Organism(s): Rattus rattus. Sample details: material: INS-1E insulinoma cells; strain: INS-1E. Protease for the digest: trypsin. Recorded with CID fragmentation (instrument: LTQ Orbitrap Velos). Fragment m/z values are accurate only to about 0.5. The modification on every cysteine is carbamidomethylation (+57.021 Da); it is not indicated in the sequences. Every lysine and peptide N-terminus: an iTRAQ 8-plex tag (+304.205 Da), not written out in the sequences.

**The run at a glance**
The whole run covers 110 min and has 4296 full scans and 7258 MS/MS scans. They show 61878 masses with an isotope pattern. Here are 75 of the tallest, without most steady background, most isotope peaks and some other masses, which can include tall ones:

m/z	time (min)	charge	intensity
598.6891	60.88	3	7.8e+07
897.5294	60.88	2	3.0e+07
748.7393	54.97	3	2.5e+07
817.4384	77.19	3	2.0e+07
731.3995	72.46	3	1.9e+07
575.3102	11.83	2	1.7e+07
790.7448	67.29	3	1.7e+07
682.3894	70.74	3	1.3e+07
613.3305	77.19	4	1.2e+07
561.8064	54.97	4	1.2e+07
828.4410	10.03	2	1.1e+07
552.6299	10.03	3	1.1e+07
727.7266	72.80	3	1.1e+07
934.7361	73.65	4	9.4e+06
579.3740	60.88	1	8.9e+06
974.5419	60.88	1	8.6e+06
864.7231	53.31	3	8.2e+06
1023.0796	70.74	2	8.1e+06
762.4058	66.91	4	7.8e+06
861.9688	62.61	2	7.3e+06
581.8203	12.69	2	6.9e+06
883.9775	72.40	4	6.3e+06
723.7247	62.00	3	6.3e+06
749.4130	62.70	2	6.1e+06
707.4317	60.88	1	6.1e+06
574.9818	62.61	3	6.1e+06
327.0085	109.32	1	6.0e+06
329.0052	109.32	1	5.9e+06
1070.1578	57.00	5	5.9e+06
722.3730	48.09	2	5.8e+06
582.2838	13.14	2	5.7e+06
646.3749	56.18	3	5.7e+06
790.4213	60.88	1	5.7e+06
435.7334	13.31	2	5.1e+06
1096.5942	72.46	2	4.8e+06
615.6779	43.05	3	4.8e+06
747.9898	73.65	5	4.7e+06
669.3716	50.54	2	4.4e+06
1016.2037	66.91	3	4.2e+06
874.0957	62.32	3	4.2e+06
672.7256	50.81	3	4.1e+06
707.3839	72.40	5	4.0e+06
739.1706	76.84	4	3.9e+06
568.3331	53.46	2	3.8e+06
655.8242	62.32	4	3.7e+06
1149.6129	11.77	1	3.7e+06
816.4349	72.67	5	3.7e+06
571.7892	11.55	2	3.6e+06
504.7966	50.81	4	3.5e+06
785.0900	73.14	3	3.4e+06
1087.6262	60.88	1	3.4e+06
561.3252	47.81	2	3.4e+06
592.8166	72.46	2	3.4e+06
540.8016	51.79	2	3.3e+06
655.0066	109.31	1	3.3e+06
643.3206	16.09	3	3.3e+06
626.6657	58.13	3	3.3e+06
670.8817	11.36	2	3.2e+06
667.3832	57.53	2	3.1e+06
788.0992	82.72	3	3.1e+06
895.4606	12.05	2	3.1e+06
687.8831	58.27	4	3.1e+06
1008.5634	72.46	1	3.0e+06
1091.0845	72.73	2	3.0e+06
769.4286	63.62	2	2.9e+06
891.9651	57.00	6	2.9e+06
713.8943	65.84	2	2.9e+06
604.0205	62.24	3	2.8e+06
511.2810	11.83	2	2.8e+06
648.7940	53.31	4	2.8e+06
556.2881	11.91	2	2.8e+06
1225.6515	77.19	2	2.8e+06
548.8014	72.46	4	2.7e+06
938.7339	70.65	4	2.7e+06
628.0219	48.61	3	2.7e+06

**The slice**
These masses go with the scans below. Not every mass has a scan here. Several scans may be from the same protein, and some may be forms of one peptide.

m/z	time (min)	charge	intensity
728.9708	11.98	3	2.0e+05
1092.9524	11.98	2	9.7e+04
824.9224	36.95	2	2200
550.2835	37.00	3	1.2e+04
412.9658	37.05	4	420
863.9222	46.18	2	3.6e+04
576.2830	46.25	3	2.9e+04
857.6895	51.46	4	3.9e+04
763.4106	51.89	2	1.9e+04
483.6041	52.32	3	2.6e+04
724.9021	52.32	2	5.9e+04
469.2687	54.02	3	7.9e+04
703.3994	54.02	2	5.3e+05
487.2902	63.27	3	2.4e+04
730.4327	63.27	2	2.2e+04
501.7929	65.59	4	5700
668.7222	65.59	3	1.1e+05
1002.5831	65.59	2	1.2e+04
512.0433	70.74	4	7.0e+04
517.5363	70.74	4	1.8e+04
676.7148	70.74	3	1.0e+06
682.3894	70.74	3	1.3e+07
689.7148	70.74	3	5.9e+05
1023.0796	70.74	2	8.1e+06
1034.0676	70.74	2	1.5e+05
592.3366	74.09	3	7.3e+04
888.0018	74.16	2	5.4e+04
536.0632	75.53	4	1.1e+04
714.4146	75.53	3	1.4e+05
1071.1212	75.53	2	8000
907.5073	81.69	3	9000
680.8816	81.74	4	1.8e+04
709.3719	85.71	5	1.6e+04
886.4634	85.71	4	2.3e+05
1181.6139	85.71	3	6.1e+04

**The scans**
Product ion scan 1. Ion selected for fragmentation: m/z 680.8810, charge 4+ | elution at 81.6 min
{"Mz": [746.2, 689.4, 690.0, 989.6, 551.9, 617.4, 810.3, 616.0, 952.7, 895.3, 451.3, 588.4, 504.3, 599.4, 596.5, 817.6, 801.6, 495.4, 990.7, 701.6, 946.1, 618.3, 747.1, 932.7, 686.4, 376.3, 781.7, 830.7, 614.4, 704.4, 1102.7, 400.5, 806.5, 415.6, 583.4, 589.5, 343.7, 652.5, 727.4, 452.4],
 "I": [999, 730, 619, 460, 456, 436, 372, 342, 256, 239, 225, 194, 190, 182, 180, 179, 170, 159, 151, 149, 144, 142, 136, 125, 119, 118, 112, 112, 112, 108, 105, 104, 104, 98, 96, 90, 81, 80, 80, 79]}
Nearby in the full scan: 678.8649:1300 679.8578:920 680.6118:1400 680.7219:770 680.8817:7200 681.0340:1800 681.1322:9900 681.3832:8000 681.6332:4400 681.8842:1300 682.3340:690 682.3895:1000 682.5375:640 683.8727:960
Match: AQISIDGLQLGEDFVELHK
Certainty: almost certain
Source protein: Heparanase (Hpse, F1M581, Rattus norvegicus)
Labelled peaks: 451.3 = y(1); 588.4 = y(2); 701.6 = y(3); 830.7 = y(4); 596.5 = y(7)²⁺; 689.4 = y(9)²⁺; 746.2 = y(10)²⁺; 810.3 = y(11)²⁺; 895.3 = y(13)²⁺; 952.7 = y(14)²⁺; 376.3 = b(1); 504.3 = b(2); 617.4 = b(3); 704.4 = b(4); 817.6 = b(5); 932.7 = b(6); 989.6 = b(7); 1102.7 = b(8); 551.9 = b(8)²⁺; 616.0 = b(9)²⁺; 946.1 = b(15)²⁺; 599.4 = b(3)-H2O; 686.4 = b(4)-H2O; 452.4 = y(1) iso1; 618.3 = b(3) iso1; 990.7 = b(7) iso1

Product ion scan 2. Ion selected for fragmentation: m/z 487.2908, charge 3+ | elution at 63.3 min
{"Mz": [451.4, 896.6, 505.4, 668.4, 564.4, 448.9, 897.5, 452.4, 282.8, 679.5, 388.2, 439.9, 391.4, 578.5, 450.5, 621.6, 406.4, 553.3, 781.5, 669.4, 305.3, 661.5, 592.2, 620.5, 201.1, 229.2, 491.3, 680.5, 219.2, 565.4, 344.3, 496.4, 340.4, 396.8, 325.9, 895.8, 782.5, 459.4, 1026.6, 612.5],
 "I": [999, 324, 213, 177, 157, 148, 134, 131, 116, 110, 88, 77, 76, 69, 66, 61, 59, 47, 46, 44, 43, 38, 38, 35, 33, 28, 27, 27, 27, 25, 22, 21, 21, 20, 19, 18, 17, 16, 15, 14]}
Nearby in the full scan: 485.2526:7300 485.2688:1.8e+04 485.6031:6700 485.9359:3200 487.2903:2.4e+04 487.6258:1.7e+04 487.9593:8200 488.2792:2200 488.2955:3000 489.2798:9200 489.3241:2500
Match: TFDLDLK
Certainty: almost certain
Source protein: Thiosulfate sulfurtransferase like domain containing 2 (Tstd2, A0ABK0LVF5, Rattus norvegicus)
Labelled peaks: 451.4 = y(1); 564.4 = y(2); 282.8 = y(2)²⁺; 679.5 = y(3); 340.4 = y(3)²⁺; 396.8 = y(4)²⁺; 406.4 = b(1); 553.3 = b(2); 668.4 = b(3); 781.5 = b(4); 391.4 = b(4)²⁺; 896.6 = b(5); 448.9 = b(5)²⁺; 505.4 = b(6)²⁺; 661.5 = y(3)-H2O; 439.9 = b(5)-H2O²⁺; 496.4 = b(6)-H2O²⁺; 388.2 = y(4)-NH3²⁺ or y(4)-H2O²⁺; 452.4 = y(1) iso1; 565.4 = y(2) iso1; 669.4 = b(3) iso1; 680.5 = y(3) iso1; 782.5 = b(4) iso1; 897.5 = b(5) iso1

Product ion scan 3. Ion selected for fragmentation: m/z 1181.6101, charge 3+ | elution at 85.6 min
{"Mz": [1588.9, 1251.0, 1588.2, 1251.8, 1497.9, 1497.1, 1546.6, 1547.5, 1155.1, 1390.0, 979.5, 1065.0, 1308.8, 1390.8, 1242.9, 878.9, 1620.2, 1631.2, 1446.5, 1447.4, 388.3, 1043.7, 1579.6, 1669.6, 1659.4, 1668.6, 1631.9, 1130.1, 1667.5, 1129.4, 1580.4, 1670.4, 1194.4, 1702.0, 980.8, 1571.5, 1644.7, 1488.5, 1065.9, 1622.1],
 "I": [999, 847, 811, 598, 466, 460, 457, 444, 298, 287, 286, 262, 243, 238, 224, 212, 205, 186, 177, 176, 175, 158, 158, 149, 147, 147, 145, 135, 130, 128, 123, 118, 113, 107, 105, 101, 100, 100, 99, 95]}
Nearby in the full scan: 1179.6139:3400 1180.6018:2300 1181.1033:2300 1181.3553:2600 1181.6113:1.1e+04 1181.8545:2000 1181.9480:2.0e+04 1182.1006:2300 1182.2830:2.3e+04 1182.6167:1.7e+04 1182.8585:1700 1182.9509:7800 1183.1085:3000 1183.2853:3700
Match: M[+15.9949]VTLYDNEEVGSESAQGAQSLLTELILRR
Certainty: highly likely
Source protein: Aspartyl aminopeptidase (Dnpep, A6JW17, Rattus norvegicus)
Labelled peaks: 878.9 = y(16)²⁺; 1065.0 = y(20)²⁺; 1129.4 = y(21)²⁺; 1251.0 = y(23)²⁺; 1390.0 = y(25)²⁺; 1446.5 = y(26)²⁺; 1497.1 = y(27)²⁺; 1546.6 = y(28)²⁺; 1043.7 = b(6); 1571.5 = b(11)

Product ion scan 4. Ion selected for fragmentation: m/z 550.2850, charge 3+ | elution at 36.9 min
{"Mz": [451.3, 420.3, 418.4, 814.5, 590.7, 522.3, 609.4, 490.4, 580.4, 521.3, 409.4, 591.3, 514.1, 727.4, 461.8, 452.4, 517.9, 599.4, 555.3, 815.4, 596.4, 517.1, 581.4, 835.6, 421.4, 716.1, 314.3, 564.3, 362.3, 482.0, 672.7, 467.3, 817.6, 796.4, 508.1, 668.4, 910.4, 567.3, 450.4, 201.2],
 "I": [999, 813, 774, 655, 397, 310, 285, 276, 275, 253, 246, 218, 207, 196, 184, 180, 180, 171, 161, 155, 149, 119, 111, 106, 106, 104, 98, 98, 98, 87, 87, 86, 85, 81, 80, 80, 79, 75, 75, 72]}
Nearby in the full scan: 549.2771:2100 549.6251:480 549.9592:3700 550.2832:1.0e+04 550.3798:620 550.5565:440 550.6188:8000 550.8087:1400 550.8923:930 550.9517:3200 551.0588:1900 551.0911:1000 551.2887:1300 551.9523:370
Match: DFCSPESAK
Certainty: almost certain
Source protein: DNA helicase B (Helb, D4AAN8, Rattus norvegicus)
Labelled peaks: 451.3 = y(1); 522.3 = y(2); 609.4 = y(3); 835.6 = y(5); 418.4 = y(5)²⁺; 461.8 = y(6)²⁺; 420.3 = b(1); 567.3 = b(2); 727.4 = b(3); 814.5 = b(4); 564.3 = b(7)²⁺; 409.4 = y(5)-H2O²⁺; 796.4 = b(4)-H2O; 555.3 = b(7)-H2O²⁺; 590.7 = b(8)-H2O²⁺; 421.4 = b(1) iso1; 452.4 = y(1) iso1; 815.4 = b(4) iso1

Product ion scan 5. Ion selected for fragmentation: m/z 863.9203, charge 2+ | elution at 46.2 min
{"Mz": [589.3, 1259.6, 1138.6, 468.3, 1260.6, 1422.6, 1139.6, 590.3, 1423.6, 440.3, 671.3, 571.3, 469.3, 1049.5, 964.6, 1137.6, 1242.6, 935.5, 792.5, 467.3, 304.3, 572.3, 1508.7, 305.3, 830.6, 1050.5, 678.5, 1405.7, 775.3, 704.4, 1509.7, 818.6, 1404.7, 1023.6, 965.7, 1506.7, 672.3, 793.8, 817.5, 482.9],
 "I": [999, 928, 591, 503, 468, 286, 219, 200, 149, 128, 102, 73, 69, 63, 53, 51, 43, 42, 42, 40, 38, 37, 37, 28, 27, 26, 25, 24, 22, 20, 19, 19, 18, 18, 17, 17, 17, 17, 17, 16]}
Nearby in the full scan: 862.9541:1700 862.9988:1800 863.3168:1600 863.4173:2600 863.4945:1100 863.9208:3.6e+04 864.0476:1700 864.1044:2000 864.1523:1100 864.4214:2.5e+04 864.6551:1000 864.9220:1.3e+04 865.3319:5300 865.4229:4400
Match: YPLNCADPTSER
Certainty: almost certain
Source protein: Tyrosine-protein phosphatase non-receptor type 11 (Ptpn11, P41499, Rattus norvegicus)
Labelled peaks: 304.3 = y(2); 589.3 = y(5); 704.4 = y(6); 1049.5 = y(9); 1259.6 = y(11); 468.3 = b(1); 678.5 = b(3); 792.5 = b(4); 1023.6 = b(6); 1138.6 = b(7); 571.3 = y(5)-H2O; 1242.6 = y(11)-NH3; 1405.7 = b(10)-H2O; 440.3 = a(1); 469.3 = b(1) iso1; 590.3 = y(5) iso1; 1050.5 = y(9) iso1; 1139.6 = b(7) iso1; 1260.6 = y(11) iso1

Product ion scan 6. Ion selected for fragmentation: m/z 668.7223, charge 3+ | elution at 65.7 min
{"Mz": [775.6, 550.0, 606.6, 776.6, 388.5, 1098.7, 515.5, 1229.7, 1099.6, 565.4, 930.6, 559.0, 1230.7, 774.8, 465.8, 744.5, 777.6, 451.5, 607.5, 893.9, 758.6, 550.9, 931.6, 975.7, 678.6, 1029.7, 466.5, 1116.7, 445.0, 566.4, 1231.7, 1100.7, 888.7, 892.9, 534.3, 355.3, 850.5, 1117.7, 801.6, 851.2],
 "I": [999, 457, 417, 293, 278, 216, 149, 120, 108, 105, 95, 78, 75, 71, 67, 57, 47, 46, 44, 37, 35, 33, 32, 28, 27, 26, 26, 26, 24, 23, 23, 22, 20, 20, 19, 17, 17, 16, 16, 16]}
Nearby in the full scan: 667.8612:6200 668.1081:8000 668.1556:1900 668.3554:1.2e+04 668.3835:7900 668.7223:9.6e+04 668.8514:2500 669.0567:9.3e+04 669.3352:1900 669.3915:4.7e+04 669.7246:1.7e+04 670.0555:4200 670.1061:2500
Match: NDPIGEVSIPLNK
Certainty: almost certain
Source protein: Synaptotagmin-7 (Syt7, Q62747, Rattus norvegicus)
Labelled peaks: 451.5 = y(1); 565.4 = y(2); 678.6 = y(3); 775.6 = y(4); 388.5 = y(4)²⁺; 888.7 = y(5); 445.0 = y(5)²⁺; 975.7 = y(6); 534.3 = b(2); 744.5 = b(4); 801.6 = b(5); 930.6 = b(6); 465.8 = b(6)²⁺; 1029.7 = b(7); 515.5 = b(7)²⁺; 1116.7 = b(8); 559.0 = b(8)²⁺; 1229.7 = b(9); 758.6 = y(4)-NH3; 1098.7 = b(8)-H2O; 550.0 = b(8)-H2O²⁺; 606.6 = b(9)-H2O²⁺; 566.4 = y(2) iso1; 776.6 = y(4) iso1; 931.6 = b(6) iso1; 1099.6 = b(8)-H2O iso1; 1117.7 = b(8) iso1; 1230.7 = b(9) iso1

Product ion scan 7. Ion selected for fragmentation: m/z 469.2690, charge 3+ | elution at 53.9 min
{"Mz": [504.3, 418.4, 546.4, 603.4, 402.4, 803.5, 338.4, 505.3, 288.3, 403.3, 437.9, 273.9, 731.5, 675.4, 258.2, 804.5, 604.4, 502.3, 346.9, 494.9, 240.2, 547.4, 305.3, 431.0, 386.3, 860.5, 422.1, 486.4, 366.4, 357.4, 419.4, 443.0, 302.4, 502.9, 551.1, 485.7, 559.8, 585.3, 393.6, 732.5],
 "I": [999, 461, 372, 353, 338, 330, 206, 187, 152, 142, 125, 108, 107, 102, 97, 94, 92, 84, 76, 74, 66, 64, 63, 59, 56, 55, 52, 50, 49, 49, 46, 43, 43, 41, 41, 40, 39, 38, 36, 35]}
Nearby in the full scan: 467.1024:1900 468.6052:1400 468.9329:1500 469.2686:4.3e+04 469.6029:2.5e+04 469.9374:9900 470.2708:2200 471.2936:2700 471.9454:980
Match: LQEQVTDLR
Certainty: almost certain
Source protein: Nucleoprotein TPR (Tpr, F1MA98, Rattus norvegicus)
Labelled peaks: 288.3 = y(2); 403.3 = y(3); 504.3 = y(4); 603.4 = y(5); 302.4 = y(5)²⁺; 731.5 = y(6); 366.4 = y(6)²⁺; 860.5 = y(7); 431.0 = y(7)²⁺; 494.9 = y(8)²⁺; 418.4 = b(1); 546.4 = b(2); 273.9 = b(2)²⁺; 675.4 = b(3); 338.4 = b(3)²⁺; 803.5 = b(4); 402.4 = b(4)²⁺; 502.3 = b(6)²⁺; 559.8 = b(7)²⁺; 386.3 = y(3)-NH3; 419.4 = b(1) iso1; 505.3 = y(4) iso1; 547.4 = b(2) iso1; 604.4 = y(5) iso1; 732.5 = y(6) iso1; 804.5 = b(4) iso1

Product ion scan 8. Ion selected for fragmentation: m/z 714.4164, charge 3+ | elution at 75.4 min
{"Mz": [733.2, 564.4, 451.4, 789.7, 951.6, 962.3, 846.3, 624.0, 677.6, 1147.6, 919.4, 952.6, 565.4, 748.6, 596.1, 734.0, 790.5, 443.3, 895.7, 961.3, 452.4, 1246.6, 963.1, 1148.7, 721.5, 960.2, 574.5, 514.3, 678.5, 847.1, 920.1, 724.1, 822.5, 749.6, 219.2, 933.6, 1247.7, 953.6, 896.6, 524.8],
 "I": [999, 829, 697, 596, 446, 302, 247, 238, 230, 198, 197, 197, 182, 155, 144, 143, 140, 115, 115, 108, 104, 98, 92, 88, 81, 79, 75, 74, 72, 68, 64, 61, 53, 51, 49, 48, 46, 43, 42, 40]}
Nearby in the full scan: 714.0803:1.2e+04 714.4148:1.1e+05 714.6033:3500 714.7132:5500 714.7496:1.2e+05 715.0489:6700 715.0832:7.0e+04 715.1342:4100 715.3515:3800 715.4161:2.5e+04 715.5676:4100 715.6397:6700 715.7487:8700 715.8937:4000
Match: DSTLTEPVVM[+15.9949]ALLK
Certainty: almost certain
Source protein: Serine/threonine-protein phosphatase 2A 56 kDa regulatory subunit (Ppp2r5c, A0A8I6A0C3, Rattus norvegicus)
Labelled peaks: 451.4 = y(1); 564.4 = y(2); 677.6 = y(3); 748.6 = y(4); 895.7 = y(5); 596.1 = y(8)²⁺; 721.5 = b(4); 822.5 = b(5); 951.6 = b(6); 524.8 = b(7)²⁺; 1147.6 = b(8); 574.5 = b(8)²⁺; 624.0 = b(9)²⁺; 733.2 = b(11)²⁺; 789.7 = b(12)²⁺; 846.3 = b(13)²⁺; 933.6 = b(6)-H2O; 724.1 = b(11)-H2O²⁺; 452.4 = y(1) iso1; 565.4 = y(2) iso1; 678.5 = y(3) iso1; 749.6 = y(4) iso1; 896.6 = y(5) iso1; 952.6 = b(6) iso1; 1148.7 = b(8) iso1

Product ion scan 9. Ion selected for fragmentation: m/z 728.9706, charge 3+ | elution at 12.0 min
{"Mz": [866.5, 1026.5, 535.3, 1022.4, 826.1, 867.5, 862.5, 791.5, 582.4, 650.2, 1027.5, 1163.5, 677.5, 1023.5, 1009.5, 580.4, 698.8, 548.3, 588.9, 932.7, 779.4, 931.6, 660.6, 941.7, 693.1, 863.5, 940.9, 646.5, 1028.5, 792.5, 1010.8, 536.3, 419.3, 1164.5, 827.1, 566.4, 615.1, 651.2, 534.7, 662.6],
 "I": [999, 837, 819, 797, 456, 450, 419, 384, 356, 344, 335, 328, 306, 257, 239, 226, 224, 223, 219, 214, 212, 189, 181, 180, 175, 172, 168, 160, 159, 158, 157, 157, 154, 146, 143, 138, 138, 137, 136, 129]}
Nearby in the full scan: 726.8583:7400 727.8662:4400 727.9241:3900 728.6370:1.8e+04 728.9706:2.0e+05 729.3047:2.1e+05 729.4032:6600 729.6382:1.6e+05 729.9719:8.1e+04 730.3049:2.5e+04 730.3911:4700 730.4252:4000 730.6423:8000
Match: NEENACHCSEDCLSR
Certainty: almost certain
Source protein: Autotaxin (Enpp2, Q64610, Rattus norvegicus)
Labelled peaks: 535.3 = y(4); 650.2 = y(5); 779.4 = y(6); 866.5 = y(7); 1026.5 = y(8); 1163.5 = y(9); 582.4 = y(9)²⁺; 662.6 = y(10)²⁺; 419.3 = b(1); 548.3 = b(2); 677.5 = b(3); 791.5 = b(4); 862.5 = b(5); 1022.4 = b(6); 580.4 = b(7)²⁺; 660.6 = b(8)²⁺; 826.1 = b(11)²⁺; 536.3 = y(4) iso1; 651.2 = y(5) iso1; 792.5 = b(4) iso1; 863.5 = b(5) iso1; 867.5 = y(7) iso1; 1023.5 = b(6) iso1; 1027.5 = y(8) iso1; 1164.5 = y(9) iso1

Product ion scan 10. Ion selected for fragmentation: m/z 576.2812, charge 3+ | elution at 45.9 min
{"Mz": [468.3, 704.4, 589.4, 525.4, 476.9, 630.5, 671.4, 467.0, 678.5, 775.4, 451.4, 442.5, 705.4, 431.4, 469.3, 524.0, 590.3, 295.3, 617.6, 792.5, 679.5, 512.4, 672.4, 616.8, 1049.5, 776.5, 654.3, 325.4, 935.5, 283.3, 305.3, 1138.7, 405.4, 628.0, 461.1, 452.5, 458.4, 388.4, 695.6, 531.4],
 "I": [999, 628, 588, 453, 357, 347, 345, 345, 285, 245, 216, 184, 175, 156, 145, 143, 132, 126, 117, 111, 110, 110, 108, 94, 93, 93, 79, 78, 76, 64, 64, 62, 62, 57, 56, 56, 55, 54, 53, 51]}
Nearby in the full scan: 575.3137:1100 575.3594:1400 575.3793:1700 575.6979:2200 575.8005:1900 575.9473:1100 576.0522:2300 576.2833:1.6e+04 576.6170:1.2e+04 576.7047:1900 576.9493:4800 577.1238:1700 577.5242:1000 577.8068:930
The same neutral mass as scan 5, at another charge and at about the same time. Shared peaks include that scan's b(3), b(4), b(7), y(5), y(6) and y(9).
Match: YPLNCADPTSER
Certainty: almost certain
Source protein: Tyrosine-protein phosphatase non-receptor type 11 (Ptpn11, P41499, Rattus norvegicus)
Labelled peaks: 589.4 = y(5); 295.3 = y(5)²⁺; 704.4 = y(6); 775.4 = y(7); 388.4 = y(7)²⁺; 1049.5 = y(9); 525.4 = y(9)²⁺; 630.5 = y(11)²⁺; 283.3 = b(2)²⁺; 678.5 = b(3); 792.5 = b(4); 476.9 = b(5)²⁺; 512.4 = b(6)²⁺; 1138.7 = b(7); 468.3 = b(1) or y(8)²⁺; 590.3 = y(5) iso1; 679.5 = b(3) iso1; 705.4 = y(6) iso1; 776.5 = y(7) iso1

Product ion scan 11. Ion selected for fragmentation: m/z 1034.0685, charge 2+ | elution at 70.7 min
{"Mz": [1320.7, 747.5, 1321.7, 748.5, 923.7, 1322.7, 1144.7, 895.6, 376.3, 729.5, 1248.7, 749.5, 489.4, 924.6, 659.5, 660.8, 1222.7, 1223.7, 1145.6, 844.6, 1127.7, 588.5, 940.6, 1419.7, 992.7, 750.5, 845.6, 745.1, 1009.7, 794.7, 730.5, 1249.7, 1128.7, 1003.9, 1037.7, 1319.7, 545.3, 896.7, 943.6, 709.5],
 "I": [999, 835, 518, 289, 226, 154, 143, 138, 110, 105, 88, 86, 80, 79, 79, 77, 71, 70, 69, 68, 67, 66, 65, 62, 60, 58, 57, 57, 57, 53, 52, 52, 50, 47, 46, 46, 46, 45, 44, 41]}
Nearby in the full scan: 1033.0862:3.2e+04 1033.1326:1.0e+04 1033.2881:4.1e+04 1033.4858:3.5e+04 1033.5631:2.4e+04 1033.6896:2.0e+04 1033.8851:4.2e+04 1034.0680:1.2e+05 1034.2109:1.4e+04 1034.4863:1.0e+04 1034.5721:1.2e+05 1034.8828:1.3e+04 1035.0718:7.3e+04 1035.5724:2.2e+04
Match: AIVAIENPADVSVISSR + a sodium ion in place of a proton (+21.982 Da) (site open)
Certainty: highly likely
Source protein: Small ribosomal subunit protein uS2 (Rpsa, P38983, Rattus norvegicus)
Labelled peaks: 747.5 = y(7); 1144.7 = y(11); 376.3 = b(1); 489.4 = b(2); 588.5 = b(3); 659.5 = b(4); 923.7 = b(6); 1037.7 = b(7); 1320.7 = b(10); 1419.7 = b(11); 729.5 = y(7)-H2O; 844.6 = y(8)-H2O; 1127.7 = y(11)-NH3; 895.6 = a(6); 1009.7 = a(7); 748.5 = y(7) iso1; 924.6 = b(6) iso1; 1128.7 = y(11)-NH3 iso1; 1145.6 = y(11) iso1; 1321.7 = b(10) iso1

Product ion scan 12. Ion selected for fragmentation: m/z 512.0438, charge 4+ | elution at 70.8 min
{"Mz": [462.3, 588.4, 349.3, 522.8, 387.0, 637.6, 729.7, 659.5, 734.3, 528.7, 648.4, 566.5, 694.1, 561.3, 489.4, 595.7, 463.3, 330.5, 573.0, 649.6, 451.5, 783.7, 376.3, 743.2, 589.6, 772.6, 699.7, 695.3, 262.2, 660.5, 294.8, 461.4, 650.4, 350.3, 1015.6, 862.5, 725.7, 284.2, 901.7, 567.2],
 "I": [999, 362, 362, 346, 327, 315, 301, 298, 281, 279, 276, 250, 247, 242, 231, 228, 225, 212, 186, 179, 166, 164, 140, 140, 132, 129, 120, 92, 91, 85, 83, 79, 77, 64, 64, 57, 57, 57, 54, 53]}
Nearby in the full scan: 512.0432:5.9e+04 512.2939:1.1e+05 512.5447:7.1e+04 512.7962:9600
Relative to scan 11, this peptide measures about 21.98 Da lighter. The peaks in common include scan 11's b(1), b(2), b(3) and b(4). Shifted by that mass: that scan's b(6) to 901.7, b(7) to 1015.6.
Match: AIVAIENPADVSVISSR
Certainty: almost certain
Source protein: Small ribosomal subunit protein uS2 (Rpsa, P38983, Rattus norvegicus)
Labelled peaks: 262.2 = y(2); 349.3 = y(3); 462.3 = y(4); 561.3 = y(5); 648.4 = y(6); 862.5 = y(8); 573.0 = y(11)²⁺; 637.6 = y(12)²⁺; 694.1 = y(13)²⁺; 729.7 = y(14)²⁺; 376.3 = b(1); 489.4 = b(2); 588.4 = b(3); 294.8 = b(3)²⁺; 659.5 = b(4); 330.5 = b(4)²⁺; 772.6 = b(5); 387.0 = b(5)²⁺; 901.7 = b(6); 451.5 = b(6)²⁺; 1015.6 = b(7); 699.7 = b(11)²⁺; 743.2 = b(12)²⁺; 783.7 = b(13)-H2O²⁺; 461.4 = a(2); 350.3 = y(3) iso1; 463.3 = y(4) iso1; 589.6 = b(3) iso1; 660.5 = b(4) iso1

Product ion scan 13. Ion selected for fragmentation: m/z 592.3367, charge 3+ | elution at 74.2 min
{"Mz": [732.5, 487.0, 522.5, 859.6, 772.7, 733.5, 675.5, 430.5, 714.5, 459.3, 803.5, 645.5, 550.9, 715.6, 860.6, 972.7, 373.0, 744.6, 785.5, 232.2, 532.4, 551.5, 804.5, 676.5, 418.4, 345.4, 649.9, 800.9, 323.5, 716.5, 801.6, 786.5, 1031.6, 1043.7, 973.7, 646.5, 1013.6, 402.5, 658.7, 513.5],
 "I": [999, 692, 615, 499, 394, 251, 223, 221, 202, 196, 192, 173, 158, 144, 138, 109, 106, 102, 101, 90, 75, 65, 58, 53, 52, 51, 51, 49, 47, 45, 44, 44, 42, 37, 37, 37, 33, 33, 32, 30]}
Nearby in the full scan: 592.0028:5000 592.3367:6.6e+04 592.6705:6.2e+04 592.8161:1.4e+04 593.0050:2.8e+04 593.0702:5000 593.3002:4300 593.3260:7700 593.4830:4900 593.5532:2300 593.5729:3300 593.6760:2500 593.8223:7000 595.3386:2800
Match: LNLVDLAGSENIGR
Certainty: almost certain
Source protein: Kinesin family member 11 (Kif11, A0ABK0LIN8, Rattus norvegicus)
Labelled peaks: 232.2 = y(2); 345.4 = y(3); 675.5 = y(6); 732.5 = y(7); 803.5 = y(8); 402.5 = y(8)²⁺; 1031.6 = y(10); 418.4 = b(1); 532.4 = b(2); 645.5 = b(3); 744.6 = b(4); 373.0 = b(4)²⁺; 859.6 = b(5); 430.5 = b(5)²⁺; 972.7 = b(6); 487.0 = b(6)²⁺; 1043.7 = b(7); 522.5 = b(7)²⁺; 550.9 = b(8)²⁺; 772.7 = b(12)²⁺; 714.5 = y(7)-H2O; 785.5 = y(8)-H2O; 1013.6 = y(10)-H2O; 513.5 = b(7)-H2O²⁺; 649.9 = b(10)-H2O²⁺; 646.5 = b(3) iso1; 676.5 = y(6) iso1; 733.5 = y(7) iso1; 804.5 = y(8) iso1; 860.6 = b(5) iso1; 973.7 = b(6) iso1

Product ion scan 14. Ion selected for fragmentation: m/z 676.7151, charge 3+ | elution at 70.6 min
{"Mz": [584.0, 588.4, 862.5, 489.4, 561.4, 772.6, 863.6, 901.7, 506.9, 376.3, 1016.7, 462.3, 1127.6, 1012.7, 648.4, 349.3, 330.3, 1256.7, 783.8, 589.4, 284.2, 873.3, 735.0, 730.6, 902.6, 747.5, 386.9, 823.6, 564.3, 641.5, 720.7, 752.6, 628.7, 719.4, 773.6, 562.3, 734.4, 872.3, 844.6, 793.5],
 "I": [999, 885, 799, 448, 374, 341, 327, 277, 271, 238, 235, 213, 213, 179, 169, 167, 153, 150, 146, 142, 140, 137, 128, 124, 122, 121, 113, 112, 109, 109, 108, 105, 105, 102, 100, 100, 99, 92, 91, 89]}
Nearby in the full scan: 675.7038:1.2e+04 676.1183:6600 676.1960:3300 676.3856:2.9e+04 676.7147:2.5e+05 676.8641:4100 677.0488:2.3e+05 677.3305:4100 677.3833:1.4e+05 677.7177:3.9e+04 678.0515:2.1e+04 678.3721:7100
Against scan 12, the neutral mass is about 17.02 Da lighter. Shared peaks include scan 12's b(5), b(5)²⁺, b(6), y(3), y(4), y(5), y(6) and y(8). Moved by the same mass, divided by the ion's charge: that scan's b(12)²⁺ to 734.4, y(11)²⁺ to 564.3, y(12)²⁺ to 628.7, y(14)²⁺ to 720.7.
Match: AIVAIEN[-17.0265]PADVSVISSR
Certainty: more likely than not
Source protein: Small ribosomal subunit protein uS2 (Rpsa, P38983, Rattus norvegicus), if the peptide is right
Labelled peaks: 349.3 = y(3); 462.3 = y(4); 561.4 = y(5); 648.4 = y(6); 747.5 = y(7); 862.5 = y(8); 1127.6 = y(11); 564.3 = y(11)²⁺; 1256.7 = y(12); 628.7 = y(12)²⁺; 720.7 = y(14)²⁺; 376.3 = b(1); 489.4 = b(2); 588.4 = b(3); 330.3 = b(4)²⁺; 772.6 = b(5); 386.9 = b(5)²⁺; 901.7 = b(6); 584.0 = b(9)²⁺; 734.4 = b(12)²⁺; 506.9 = y(10)-H2O²⁺; 641.5 = b(4)-H2O or b(10)²⁺; 562.3 = y(5) iso1; 589.4 = b(3) iso1; 773.6 = b(5) iso1; 863.6 = y(8) iso1; 902.6 = b(6) iso1

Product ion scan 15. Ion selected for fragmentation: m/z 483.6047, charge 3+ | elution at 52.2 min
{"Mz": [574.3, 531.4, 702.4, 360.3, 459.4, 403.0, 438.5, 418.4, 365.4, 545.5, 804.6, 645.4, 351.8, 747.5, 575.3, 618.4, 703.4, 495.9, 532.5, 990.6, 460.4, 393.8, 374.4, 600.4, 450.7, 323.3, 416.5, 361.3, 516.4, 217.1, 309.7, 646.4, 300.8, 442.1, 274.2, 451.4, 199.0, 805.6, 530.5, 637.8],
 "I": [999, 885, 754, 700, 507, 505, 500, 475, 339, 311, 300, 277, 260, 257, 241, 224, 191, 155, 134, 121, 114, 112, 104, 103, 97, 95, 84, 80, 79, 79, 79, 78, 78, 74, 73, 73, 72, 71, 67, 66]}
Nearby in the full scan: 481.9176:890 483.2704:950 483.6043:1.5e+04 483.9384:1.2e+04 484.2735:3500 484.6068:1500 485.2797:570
Match: LLSEGADVNAR
Certainty: almost certain
Source protein: ClpB family mitochondrial disaggregase (Clpb, A0ABK0M1M8, Rattus norvegicus)
Labelled peaks: 360.3 = y(3); 459.4 = y(4); 574.3 = y(5); 645.4 = y(6); 323.3 = y(6)²⁺; 702.4 = y(7); 351.8 = y(7)²⁺; 416.5 = y(8)²⁺; 516.4 = y(10)²⁺; 418.4 = b(1); 531.4 = b(2); 618.4 = b(3); 747.5 = b(4); 374.4 = b(4)²⁺; 804.6 = b(5); 403.0 = b(5)²⁺; 438.5 = b(6)²⁺; 990.6 = b(7); 495.9 = b(7)²⁺; 545.5 = b(8)²⁺; 637.8 = b(10)²⁺; 450.7 = y(9)-H2O²⁺; 600.4 = b(3)-H2O; 393.8 = b(5)-H2O²⁺; 361.3 = y(3) iso1; 460.4 = y(4) iso1; 532.5 = b(2) iso1; 575.3 = y(5) iso1; 646.4 = y(6) iso1; 703.4 = y(7) iso1; 805.6 = b(5) iso1

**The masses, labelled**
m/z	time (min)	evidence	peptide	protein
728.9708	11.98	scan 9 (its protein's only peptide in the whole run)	NEENACHCSEDCLSR	Enpp2 (rests on one peptide)
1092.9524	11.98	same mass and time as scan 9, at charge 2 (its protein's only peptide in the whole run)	NEENACHCSEDCLSR	Enpp2 (rests on one peptide)
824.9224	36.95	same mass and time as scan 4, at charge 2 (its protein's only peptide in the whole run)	DFCSPESAK	Helb (rests on one peptide)
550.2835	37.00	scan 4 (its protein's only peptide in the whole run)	DFCSPESAK	Helb (rests on one peptide)
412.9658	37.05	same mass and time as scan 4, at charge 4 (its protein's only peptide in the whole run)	DFCSPESAK	Helb (rests on one peptide)
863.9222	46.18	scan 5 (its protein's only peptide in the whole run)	YPLNCADPTSER	Ptpn11 (rests on one peptide)
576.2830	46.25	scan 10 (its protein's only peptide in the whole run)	YPLNCADPTSER	Ptpn11 (rests on one peptide)
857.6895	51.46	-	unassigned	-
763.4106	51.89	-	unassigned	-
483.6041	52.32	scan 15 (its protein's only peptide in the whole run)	LLSEGADVNAR	Clpb (rests on one peptide)
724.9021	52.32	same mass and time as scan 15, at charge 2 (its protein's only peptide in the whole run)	LLSEGADVNAR	Clpb (rests on one peptide)
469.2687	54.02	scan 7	LQEQVTDLR	Tpr
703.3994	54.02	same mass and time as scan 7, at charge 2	LQEQVTDLR	Tpr
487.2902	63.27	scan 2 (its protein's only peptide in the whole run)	TFDLDLK	Tstd2 (rests on one peptide)
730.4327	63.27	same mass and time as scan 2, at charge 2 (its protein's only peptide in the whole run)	TFDLDLK	Tstd2 (rests on one peptide)
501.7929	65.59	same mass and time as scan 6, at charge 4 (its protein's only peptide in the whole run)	NDPIGEVSIPLNK	Syt7 (rests on one peptide)
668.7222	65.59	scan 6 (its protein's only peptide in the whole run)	NDPIGEVSIPLNK	Syt7 (rests on one peptide)
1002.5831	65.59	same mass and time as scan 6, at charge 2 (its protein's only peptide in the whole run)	NDPIGEVSIPLNK	Syt7 (rests on one peptide)
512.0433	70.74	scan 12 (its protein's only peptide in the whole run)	AIVAIENPADVSVISSR	Rpsa (rests on one peptide)
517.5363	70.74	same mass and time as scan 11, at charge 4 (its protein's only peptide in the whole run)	AIVAIENPADVSVISSR with a sodium ion in place of a proton (+21.982 Da); the site is not settled	Rpsa (rests on one peptide)
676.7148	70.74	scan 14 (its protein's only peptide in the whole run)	AIVAIEN[-17.0265]PADVSVISSR (uncertain)	Rpsa, if the peptide is right (rests on one peptide)
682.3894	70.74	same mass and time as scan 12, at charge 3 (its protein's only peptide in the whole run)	AIVAIENPADVSVISSR	Rpsa (rests on one peptide)
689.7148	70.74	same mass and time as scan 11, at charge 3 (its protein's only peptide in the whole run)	AIVAIENPADVSVISSR and a sodium ion in place of a proton (+21.982 Da), position not fixed by the fragments	Rpsa (rests on one peptide)
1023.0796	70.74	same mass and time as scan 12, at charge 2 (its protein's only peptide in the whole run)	AIVAIENPADVSVISSR	Rpsa (rests on one peptide)
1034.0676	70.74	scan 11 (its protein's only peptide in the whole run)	AIVAIENPADVSVISSR, carrying a sodium ion in place of a proton (+21.982 Da) at an undetermined site	Rpsa (rests on one peptide)
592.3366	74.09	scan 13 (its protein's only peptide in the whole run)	LNLVDLAGSENIGR	Kif11 (rests on one peptide)
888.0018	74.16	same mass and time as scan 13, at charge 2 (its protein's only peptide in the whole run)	LNLVDLAGSENIGR	Kif11 (rests on one peptide)
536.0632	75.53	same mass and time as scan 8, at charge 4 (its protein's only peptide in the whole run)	DSTLTEPVVM[+15.9949]ALLK	Ppp2r5c (rests on one peptide)
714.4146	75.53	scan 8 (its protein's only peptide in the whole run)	DSTLTEPVVM[+15.9949]ALLK	Ppp2r5c (rests on one peptide)
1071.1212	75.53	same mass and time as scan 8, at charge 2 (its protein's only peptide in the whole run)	DSTLTEPVVM[+15.9949]ALLK	Ppp2r5c (rests on one peptide)
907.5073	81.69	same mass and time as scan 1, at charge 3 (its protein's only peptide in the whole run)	AQISIDGLQLGEDFVELHK	Hpse (rests on one peptide)
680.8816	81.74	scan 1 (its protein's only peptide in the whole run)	AQISIDGLQLGEDFVELHK	Hpse (rests on one peptide)
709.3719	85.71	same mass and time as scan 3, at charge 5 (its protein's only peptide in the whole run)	M[+15.9949]VTLYDNEEVGSESAQGAQSLLTELILRR	Dnpep (rests on one peptide)
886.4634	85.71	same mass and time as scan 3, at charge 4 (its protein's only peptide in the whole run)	M[+15.9949]VTLYDNEEVGSESAQGAQSLLTELILRR	Dnpep (rests on one peptide)
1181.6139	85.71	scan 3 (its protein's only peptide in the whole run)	M[+15.9949]VTLYDNEEVGSESAQGAQSLLTELILRR	Dnpep (rests on one peptide)